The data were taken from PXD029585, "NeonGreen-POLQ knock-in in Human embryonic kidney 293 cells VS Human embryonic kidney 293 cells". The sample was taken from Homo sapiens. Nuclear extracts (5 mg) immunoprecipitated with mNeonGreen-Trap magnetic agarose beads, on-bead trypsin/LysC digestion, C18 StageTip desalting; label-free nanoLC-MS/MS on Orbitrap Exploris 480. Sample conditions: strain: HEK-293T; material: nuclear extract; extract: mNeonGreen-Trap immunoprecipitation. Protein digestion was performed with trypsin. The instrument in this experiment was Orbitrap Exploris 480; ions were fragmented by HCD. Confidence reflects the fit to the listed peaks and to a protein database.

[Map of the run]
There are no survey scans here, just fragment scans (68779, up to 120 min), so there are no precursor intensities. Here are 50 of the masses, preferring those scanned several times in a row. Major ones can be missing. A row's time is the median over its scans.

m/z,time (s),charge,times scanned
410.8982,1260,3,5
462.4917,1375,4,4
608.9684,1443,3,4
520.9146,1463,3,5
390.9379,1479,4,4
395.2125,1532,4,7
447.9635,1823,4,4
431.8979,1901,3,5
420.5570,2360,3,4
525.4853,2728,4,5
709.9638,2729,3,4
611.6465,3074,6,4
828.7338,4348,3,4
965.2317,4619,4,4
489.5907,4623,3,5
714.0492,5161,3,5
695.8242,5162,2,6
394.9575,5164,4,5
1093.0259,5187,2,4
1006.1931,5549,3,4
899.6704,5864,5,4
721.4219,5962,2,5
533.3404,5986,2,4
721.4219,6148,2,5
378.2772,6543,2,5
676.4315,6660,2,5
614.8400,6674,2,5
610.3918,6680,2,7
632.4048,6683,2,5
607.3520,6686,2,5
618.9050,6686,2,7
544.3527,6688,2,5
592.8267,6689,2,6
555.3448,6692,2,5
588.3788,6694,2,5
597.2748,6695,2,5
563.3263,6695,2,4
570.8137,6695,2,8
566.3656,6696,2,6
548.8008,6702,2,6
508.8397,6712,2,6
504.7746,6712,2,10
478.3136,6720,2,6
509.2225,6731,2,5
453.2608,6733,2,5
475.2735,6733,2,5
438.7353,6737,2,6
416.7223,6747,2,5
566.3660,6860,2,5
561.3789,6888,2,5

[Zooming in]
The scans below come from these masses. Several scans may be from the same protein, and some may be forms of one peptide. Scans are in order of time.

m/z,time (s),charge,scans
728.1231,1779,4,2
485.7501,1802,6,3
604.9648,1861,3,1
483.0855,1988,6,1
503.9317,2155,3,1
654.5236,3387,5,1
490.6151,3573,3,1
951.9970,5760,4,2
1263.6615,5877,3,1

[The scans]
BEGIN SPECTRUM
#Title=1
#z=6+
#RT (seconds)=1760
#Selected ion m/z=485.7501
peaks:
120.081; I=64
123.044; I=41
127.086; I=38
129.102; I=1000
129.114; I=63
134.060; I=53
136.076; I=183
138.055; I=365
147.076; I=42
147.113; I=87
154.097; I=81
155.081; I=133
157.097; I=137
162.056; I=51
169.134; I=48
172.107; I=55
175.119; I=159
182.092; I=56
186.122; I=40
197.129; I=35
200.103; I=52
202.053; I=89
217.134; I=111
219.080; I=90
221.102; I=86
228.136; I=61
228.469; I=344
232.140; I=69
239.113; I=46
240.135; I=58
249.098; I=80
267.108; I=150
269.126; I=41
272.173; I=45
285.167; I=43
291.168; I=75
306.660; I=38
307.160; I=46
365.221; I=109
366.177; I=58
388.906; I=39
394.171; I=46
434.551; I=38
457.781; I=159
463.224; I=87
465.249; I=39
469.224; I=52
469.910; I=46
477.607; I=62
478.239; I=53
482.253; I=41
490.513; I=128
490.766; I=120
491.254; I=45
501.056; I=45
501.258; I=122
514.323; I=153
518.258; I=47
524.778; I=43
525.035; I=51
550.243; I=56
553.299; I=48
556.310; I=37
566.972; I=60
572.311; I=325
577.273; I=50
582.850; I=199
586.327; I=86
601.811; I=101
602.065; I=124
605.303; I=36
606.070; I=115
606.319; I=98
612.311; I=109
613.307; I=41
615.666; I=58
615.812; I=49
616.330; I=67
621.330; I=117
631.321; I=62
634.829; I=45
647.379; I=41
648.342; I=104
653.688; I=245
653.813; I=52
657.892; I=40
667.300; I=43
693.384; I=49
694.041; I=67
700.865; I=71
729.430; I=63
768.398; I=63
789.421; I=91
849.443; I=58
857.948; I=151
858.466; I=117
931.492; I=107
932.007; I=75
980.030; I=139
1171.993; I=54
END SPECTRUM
Fragment ions: a(2)+ (129.10); y(16)+++ (572.31); y(18)+++ (653.69); y(10)++ (582.85); y(1)+ (175.12); y(8)++ (457.78); y(9)++ (514.32); y(16)++ (857.95); y(18)++ (980.03); b(2)+ (157.10); y(17)+++ (621.33); y(6)++ (365.22); y(17)++ (931.49); imm(F) (120.08); y(6)+ (729.43); imm(R) (129.11); b(3)+ (228.14); internal VEH (366.18); y(16)-NH3++ (849.44); y(15)+++ (553.30); y(10)+++ (388.91)
Candidates:
1. GVAM[Oxidation]NPVEHPFGGGNHQHIGKPSTIRR - 0.90
From: Large ribosomal subunit protein uL2 (RPL8, P62917)

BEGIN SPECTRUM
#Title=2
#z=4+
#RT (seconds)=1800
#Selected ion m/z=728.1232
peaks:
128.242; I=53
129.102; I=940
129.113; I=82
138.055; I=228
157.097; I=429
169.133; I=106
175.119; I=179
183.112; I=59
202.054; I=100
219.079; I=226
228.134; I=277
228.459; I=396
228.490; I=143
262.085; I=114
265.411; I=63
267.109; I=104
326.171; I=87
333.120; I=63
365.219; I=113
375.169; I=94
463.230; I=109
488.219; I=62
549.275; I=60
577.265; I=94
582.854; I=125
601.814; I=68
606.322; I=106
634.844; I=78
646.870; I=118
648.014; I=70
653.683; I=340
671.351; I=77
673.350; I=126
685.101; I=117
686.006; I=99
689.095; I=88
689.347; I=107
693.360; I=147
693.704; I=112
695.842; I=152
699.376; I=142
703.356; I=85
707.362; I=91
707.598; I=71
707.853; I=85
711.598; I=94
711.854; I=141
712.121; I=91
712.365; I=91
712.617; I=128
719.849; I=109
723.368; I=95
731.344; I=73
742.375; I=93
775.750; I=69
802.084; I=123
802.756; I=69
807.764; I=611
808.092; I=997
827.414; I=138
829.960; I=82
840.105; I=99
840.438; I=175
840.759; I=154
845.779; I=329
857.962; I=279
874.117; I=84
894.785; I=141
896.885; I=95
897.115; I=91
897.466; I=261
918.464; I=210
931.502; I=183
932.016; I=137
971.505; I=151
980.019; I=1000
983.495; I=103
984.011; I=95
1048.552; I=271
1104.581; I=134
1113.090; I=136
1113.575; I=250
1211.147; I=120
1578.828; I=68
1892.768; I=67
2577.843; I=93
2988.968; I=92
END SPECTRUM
Same neutral mass as scan 1, in a different charge state. The peaks in common include that scan's b(3)+, y(1)+, y(6)++, y(10)++, y(16)++, y(17)++, y(18)++ and y(18)+++.
Fragment ions: y(18)++ (980.02); y(22)+++ 13C (808.09); a(2)+ (129.10); y(22)+++ (807.76); b(2)+ (157.10); y(18)+++ (653.68); y(23)+++ (845.78); y(16)++ (857.96); b(3)+ (228.13); y(19)++ (1048.55); internal AM[Oxidation] (219.08); y(25)+++ (918.46); y(17)++ (931.50); y(1)+ (175.12); y(18)-NH3++ (971.51); y(19)+++ (699.38); y(24)+++ (894.79); y(20)++ (1113.09); y(20)-NH3++ (1104.58); precursor-CH4SO++++ 13C2 (712.62); y(10)++ (582.85); y(22)++ (1211.15); y(11)++ (646.87); internal M[Oxidation]N (262.09); y(6)++ (365.22); internal PVEH (463.23); y(25)++++ 13C (689.35); internal EH (267.11); b(4)+ (375.17); y(20)+++ (742.38); precursor-CH4SO++++ 13C (712.37); precursor-CH4SO++++ (712.12); y(25)++++ (689.10); internal PVE (326.17); imm(R) (129.11); internal AM[Oxidation]N (333.12)
Candidates:
1. GVAM[Oxidation]NPVEHPFGGGNHQHIGKPSTIRR - 0.99
From: Large ribosomal subunit protein uL2 (RPL8, P62917)

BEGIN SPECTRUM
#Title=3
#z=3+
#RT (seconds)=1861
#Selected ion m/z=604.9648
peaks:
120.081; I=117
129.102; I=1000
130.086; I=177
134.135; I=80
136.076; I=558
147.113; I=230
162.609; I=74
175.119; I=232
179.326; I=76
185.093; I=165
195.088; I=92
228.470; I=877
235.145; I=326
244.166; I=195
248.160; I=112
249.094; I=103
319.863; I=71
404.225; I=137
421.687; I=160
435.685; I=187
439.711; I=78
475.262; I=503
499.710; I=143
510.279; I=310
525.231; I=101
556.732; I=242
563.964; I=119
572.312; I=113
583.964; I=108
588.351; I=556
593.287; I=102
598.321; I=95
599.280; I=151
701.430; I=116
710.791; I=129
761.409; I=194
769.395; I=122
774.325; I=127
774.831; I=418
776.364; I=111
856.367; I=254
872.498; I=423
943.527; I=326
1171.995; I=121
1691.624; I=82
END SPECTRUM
Fragment ions: imm(Y) (136.08); y(5)+ (588.35); y(4)+ (475.26); y(8)+ (872.50); y(9)+ (943.53); b(10)++ (556.73); y(1)+ (175.12); b(7)++ (435.69); b(9)++ (499.71); y(3)+ (404.23); y(6)+ (701.43); a(2)+ (249.09)
Candidates:
1. M[Oxidation]EGHYVHAGNIIATQR - 0.99
From: Large ribosomal subunit protein bL27m (MRPL27, Q9P0M9)

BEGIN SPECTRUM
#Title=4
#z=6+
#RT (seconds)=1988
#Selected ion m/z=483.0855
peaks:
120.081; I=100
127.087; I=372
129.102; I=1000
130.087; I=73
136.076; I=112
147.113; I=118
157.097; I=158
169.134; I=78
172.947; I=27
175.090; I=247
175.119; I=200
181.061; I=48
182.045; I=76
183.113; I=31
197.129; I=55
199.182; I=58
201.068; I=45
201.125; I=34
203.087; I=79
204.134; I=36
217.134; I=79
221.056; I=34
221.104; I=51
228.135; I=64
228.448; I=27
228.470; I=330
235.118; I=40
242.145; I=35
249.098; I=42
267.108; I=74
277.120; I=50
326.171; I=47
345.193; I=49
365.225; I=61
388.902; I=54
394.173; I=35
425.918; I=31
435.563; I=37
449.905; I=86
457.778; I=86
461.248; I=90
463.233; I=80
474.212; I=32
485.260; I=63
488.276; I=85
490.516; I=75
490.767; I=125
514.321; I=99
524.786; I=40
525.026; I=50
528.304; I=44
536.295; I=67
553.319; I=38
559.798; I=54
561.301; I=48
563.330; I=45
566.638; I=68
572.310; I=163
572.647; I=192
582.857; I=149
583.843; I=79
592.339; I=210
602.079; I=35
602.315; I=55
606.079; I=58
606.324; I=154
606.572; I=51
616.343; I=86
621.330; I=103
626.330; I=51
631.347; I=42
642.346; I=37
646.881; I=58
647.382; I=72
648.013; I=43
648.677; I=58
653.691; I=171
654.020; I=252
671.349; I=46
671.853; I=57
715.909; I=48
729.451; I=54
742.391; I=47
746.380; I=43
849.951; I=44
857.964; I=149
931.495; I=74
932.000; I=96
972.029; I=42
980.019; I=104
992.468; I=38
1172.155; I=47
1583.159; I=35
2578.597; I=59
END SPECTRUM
Against scan 1, this peptide measures about 15.99 Da lighter. Shared peaks include that scan's y(10)++, y(10)+++, y(16)++, y(16)+++, y(17)++, y(17)+++, y(18)++ and y(18)+++.
Fragment ions: a(2)+ (129.10); y(18)+++ 13C (654.02); y(1)+ (175.12); y(16)+++ 13C (572.65); y(18)+++ (653.69); y(16)+++ (572.31); b(2)+ (157.10); y(16)++ (857.96); y(10)++ (582.86); y(18)++ (980.02); y(17)+++ (621.33); imm(F) (120.08); y(9)++ (514.32); y(17)++ 13C (932.00); y(8)++ (457.78); internal PVEH (463.23); y(17)++ (931.50); y(11)++ 13C (647.38); b(3)+ (228.14); y(6)++ (365.23); y(11)++ (646.88); y(6)+ (729.45); y(10)+++ (388.90); y(20)+++ (742.39); internal PVE (326.17)
Candidates:
1. GVAMNPVEHPFGGGNHQHIGKPSTIRR - 0.90
From: Large ribosomal subunit protein uL2 (RPL8, P62917)

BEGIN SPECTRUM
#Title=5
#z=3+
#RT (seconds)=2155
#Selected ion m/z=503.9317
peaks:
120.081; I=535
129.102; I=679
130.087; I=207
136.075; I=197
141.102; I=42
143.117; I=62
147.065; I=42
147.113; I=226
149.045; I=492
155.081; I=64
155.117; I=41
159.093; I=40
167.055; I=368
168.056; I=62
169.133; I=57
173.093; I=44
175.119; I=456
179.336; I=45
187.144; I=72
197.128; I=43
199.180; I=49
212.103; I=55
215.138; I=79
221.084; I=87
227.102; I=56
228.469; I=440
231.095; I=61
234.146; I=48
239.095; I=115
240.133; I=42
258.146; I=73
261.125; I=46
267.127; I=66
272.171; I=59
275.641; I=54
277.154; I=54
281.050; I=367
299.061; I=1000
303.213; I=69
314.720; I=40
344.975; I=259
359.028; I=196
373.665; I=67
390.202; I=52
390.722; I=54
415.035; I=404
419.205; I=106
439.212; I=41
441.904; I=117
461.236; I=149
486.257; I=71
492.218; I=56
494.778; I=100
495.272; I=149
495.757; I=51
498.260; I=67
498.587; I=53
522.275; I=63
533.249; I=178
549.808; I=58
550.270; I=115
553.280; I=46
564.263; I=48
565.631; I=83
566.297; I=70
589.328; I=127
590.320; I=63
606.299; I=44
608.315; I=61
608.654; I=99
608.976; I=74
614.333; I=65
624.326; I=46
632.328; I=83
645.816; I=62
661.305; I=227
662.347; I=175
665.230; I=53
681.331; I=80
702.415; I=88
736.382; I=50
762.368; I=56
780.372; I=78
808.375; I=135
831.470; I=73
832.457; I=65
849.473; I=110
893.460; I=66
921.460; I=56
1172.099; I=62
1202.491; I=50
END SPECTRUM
Fragment ions: y(1)-H2O+ (129.10); imm(F) (120.08); b(5)+ (661.31); y(1)+ (147.11); y(1)-NH3+ (130.09); b(4)+ (533.25); y(4)+ (461.24); b(6)+ (808.38); y(5)+ (589.33); b(3)+ (419.21); y(6)+ (702.42); y(2)-H2O+ (258.15); y(7)-H2O+ (831.47); precursor-NH3+++ (498.26); a(7)+ (893.46); b(4)++ (267.13); y(7)-NH3+ (832.46); b(7)+ (921.46); y(3)+ (390.20)
Candidates:
1. RDFNQFIKANEK - 0.99
From: SWI/SNF-related matrix-associated actin-dependent regulator of chromatin subfamily A member 5 (SMARCA5, O60264) (or a close relative)

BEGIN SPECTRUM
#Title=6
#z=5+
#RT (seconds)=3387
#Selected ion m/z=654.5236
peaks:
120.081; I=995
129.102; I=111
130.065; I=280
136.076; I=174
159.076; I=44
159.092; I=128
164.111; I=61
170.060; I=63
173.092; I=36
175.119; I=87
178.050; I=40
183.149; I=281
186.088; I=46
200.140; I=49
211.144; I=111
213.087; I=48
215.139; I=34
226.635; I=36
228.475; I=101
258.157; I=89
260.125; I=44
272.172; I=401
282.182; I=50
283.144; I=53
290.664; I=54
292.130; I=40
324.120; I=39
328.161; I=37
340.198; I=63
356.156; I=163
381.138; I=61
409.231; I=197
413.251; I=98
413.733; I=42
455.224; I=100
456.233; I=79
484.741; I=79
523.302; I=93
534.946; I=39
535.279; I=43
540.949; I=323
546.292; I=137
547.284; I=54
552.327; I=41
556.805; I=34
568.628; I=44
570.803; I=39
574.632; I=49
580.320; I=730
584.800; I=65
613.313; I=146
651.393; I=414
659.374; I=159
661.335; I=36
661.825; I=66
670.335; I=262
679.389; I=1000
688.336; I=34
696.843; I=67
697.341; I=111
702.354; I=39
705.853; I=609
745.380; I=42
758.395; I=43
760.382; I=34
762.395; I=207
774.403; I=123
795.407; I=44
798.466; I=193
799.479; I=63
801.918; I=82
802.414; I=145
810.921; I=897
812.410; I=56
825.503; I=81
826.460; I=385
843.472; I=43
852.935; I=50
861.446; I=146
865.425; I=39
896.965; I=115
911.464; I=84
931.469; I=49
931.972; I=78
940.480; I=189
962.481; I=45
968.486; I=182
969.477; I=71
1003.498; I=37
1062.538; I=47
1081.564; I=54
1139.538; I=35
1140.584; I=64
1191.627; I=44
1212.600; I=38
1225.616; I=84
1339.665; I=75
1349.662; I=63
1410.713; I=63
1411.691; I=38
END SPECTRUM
Fragment ions: none made
Candidates: no peptide assigned

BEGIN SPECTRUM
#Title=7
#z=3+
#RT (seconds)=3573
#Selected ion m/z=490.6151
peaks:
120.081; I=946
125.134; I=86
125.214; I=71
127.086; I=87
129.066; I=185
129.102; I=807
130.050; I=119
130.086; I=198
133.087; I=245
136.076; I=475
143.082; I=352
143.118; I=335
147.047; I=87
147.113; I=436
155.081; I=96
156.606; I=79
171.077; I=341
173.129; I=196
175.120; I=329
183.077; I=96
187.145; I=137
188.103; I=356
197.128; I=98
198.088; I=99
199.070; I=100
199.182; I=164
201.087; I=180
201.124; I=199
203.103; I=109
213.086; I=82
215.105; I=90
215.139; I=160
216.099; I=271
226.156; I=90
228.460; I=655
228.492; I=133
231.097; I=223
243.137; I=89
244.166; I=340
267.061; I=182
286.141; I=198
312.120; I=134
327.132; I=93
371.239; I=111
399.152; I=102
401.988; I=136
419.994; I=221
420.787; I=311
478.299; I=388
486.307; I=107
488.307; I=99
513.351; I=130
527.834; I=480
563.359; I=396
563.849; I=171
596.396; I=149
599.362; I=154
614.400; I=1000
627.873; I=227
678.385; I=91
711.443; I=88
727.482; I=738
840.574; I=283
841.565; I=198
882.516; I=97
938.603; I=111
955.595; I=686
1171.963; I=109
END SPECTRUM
Fragment ions: y(5)+ (614.40); y(1)-H2O+ (129.10); y(6)+ (727.48); y(8)+ (955.60); y(9)++ (527.83); y(1)+ (147.11); y(10)++ (563.36); y(8)++ (478.30); a(2)+ (188.10); y(2)+ (244.17); y(7)++ (420.79); y(7)+ (840.57); b(2)+ (216.10); y(11)++ (627.87); internal TE (231.10); y(1)-NH3+ (130.09); internal AVD (286.14); internal EA (201.09); internal IT (215.14); y(5)-H2O+ (596.40); internal IT-CO (187.15); y(4)+ (513.35); internal ITR (371.24); internal TE-CO (203.10); b(4)-NH3+ (399.15); b(2)-NH3+ (199.07); b(2)-H2O+ (198.09); internal IT-H2O (197.13); internal EA-H2O (183.08); b(3)-H2O+ (327.13); y(2)-H2O+ (226.16); internal TE-H2O (213.09)
Candidates:
1. NTEAVDLITRLPK - 0.99
From: Large ribosomal subunit protein bL27m (MRPL27, Q9P0M9)

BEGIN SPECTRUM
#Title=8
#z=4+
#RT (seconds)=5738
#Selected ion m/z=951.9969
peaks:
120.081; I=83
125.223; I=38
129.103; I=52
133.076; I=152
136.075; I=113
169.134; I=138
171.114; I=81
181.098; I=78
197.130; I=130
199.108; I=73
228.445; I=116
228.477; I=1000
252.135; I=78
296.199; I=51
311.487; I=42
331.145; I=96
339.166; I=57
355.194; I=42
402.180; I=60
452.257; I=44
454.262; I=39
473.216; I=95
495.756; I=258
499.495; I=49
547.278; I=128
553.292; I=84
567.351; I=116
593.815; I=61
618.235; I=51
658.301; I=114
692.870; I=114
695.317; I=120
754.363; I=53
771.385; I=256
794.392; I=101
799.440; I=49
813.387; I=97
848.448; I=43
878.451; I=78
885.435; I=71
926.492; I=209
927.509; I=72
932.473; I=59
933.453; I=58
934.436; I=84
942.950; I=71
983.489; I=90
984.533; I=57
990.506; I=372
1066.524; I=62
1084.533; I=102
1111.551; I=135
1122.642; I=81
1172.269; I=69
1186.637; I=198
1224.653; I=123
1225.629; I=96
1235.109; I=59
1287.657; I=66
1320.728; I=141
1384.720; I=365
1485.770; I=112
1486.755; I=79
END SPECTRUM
Fragment ions: y(9)+ (990.51); y(13)+ (1384.72); y(9)++ (495.76); b(8)+ (771.39); y(11)+ (1186.64); y(13)-CH4SO+ (1320.73); b(12)+ (1111.55); b(13)+ (1224.65); y(6)+ (695.32); internal PATALL (567.35); b(7)+ (658.30); y(13)++ (692.87); y(14)+ (1485.77); y(7)+ (794.39); b(3)+ (331.15); y(24)-H2O++ (1225.63); b(5)+ (473.22); y(12)+ (1287.66); y(11)++ (593.82); b(4)+ (402.18); b(8)-NH3+ (754.36); internal VPV (296.20)
Candidates:
1. AMQAAGQIPATALLPTMTPDGLAVTPTPVPVVGSQM[Oxidation]TR - 0.90
From: Splicing factor U2AF 65 kDa subunit (U2AF2, P26368)

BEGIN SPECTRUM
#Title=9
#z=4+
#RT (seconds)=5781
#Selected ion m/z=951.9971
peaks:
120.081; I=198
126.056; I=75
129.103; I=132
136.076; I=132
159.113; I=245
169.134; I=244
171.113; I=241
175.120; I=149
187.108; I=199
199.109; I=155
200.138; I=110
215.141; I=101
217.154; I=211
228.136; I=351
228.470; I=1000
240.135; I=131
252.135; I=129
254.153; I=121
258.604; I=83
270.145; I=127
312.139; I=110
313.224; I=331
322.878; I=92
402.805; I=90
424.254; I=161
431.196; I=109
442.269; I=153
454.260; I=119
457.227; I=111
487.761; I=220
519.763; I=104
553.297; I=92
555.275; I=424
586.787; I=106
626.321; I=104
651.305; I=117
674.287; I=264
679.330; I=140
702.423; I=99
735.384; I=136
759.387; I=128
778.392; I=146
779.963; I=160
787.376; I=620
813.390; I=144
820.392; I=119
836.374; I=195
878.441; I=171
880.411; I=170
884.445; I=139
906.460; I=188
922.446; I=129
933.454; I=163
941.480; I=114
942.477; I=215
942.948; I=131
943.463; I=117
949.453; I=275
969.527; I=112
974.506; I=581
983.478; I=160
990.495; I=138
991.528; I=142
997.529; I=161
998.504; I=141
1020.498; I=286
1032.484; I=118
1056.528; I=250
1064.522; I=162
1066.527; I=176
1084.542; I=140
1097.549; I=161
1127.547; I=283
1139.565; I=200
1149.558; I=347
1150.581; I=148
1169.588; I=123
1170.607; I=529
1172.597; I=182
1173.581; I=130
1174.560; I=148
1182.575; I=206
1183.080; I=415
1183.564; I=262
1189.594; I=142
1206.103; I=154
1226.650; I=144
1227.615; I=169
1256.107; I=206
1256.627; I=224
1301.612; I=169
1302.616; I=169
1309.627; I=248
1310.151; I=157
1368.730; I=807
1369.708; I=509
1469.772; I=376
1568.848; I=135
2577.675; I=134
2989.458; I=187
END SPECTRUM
Fragment ions: y(13)+ (1368.73); b(8)+ (787.38); y(9)+ (974.51); y(11)+ (1170.61); y(14)+ (1469.77); b(12)+ (1127.55); b(7)+ (674.29); b(11)+ (1056.53); y(9)++ (487.76); y(1)+ (175.12); y(7)+ (778.39); y(24)++ (1226.65); y(6)+ (679.33); b(9)+ (884.45); y(14)++ (735.38); y(15)+ (1568.85); internal PAT-H2O (252.14); a(8)+ (759.39); internal PAT (270.15); y(23)-NH3++ (1169.59); internal PTMT (431.20); internal PDGLAV (553.30)
Candidates:
1. AM[Oxidation]QAAGQIPATALLPTMTPDGLAVTPTPVPVVGSQMTR - 0.90
From: Splicing factor U2AF 65 kDa subunit (U2AF2, P26368)

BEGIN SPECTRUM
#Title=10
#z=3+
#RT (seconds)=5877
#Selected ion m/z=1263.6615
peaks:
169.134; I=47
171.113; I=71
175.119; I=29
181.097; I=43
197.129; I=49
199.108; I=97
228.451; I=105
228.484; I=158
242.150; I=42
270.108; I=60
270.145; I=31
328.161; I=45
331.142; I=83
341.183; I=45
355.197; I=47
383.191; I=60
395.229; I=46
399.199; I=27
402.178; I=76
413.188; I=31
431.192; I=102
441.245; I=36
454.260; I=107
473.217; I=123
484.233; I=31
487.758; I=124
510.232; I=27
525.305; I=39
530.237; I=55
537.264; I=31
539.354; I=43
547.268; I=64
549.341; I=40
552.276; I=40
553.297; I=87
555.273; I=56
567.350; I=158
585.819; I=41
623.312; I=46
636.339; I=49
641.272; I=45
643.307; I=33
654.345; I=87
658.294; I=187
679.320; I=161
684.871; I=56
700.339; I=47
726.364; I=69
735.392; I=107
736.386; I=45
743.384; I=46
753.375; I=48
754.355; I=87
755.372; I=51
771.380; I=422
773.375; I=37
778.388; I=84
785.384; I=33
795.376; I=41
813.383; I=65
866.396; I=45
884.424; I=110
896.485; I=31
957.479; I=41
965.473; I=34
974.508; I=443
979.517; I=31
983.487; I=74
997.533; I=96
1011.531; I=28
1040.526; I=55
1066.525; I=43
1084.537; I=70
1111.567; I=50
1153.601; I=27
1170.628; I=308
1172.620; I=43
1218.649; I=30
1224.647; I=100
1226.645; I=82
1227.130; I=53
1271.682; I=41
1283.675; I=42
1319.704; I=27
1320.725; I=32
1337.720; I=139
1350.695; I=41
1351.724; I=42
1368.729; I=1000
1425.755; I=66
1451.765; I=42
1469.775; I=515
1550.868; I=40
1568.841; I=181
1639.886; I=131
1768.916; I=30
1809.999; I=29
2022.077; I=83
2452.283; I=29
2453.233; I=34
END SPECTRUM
Relative to scan 8, this peptide measures about 16.00 Da lighter. Recurring here: scan 8's b(3)+, b(4)+, b(5)+, b(7)+, b(8)+, b(12)+ and b(13)+. Moved by the same mass, divided by the ion's charge: scan 8's y(6)+ to 679.32, y(7)+ to 778.39, y(9)+ to 974.51, y(9)++ to 487.76, y(11)+ to 1170.63.
Fragment ions: y(13)+ (1368.73); y(14)+ (1469.78); y(9)+ (974.51); b(8)+ (771.38); y(11)+ (1170.63); b(7)+ (658.29); y(15)+ (1568.84); y(6)+ (679.32); internal PATALL (567.35); b(14)+ (1337.72); y(16)+ (1639.89); y(9)++ (487.76); b(5)+ (473.22); y(14)++ (735.39); internal PTMT (431.19); b(13)+ (1224.65); internal PT (199.11); b(8)-NH3+ (754.36); internal PDGLAV (553.30); y(7)+ (778.39); y(20)+ (2022.08); b(3)+ (331.14); y(24)++ (1226.65); b(4)+ (402.18); internal GL (171.11); y(28)++ (1425.76); internal PDG (270.11); internal PDGL (383.19); y(13)++ (684.87); b(11)+ (1040.53); b(6)+ (530.24); b(12)+ (1111.57); y(12)++ (636.34); internal PV (197.13); b(8)-H2O+ (753.38); internal PV-CO (169.13); a(8)+ (743.38); internal PTPV (395.23); b(7)-NH3+ (641.27); internal QAAG (328.16); internal PATA (341.18); internal PT-H2O (181.10); y(13)-NH3+ (1351.72); internal QI (242.15); y(14)-H2O+ (1451.77); y(11)++ (585.82); y(9)-NH3+ (957.48); y(13)-H2O+ (1350.70); y(12)+ (1271.68); internal PVPVVG (549.34); y(18)-H2O++ (896.49); internal PAT (270.15); y(24)+ (2452.28); y(1)+ (175.12); y(18)+ (1810.00); y(20)++ (1011.53); y(11)-NH3+ (1153.60); b(14)-H2O+ (1319.70)
Candidates:
1. AMQAAGQIPATALLPTMTPDGLAVTPTPVPVVGSQMTR - 0.99
From: Splicing factor U2AF 65 kDa subunit (U2AF2, P26368)

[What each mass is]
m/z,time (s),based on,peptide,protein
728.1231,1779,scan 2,GVAM[Oxidation]NPVEHPFGGGNHQHIGKPSTIRR,RPL8
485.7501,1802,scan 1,GVAM[Oxidation]NPVEHPFGGGNHQHIGKPSTIRR,RPL8
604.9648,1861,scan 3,M[Oxidation]EGHYVHAGNIIATQR,MRPL27
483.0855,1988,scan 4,GVAMNPVEHPFGGGNHQHIGKPSTIRR,RPL8
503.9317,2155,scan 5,RDFNQFIKANEK,SMARCA5 (or a close relative)
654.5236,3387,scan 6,no label,-
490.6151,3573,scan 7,NTEAVDLITRLPK,MRPL27
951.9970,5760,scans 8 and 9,AM[Oxidation]QAAGQIPATALLPTMTPDGLAVTPTPVPVVGSQMTR,U2AF2
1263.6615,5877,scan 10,AMQAAGQIPATALLPTMTPDGLAVTPTPVPVVGSQMTR,U2AF2

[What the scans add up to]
- Scans 3 and 7: 2 peptides of Large ribosomal subunit protein bL27m (MRPL27, Q9P0M9). These scans cover residues 56-71 and 110-122 of its 148 residues.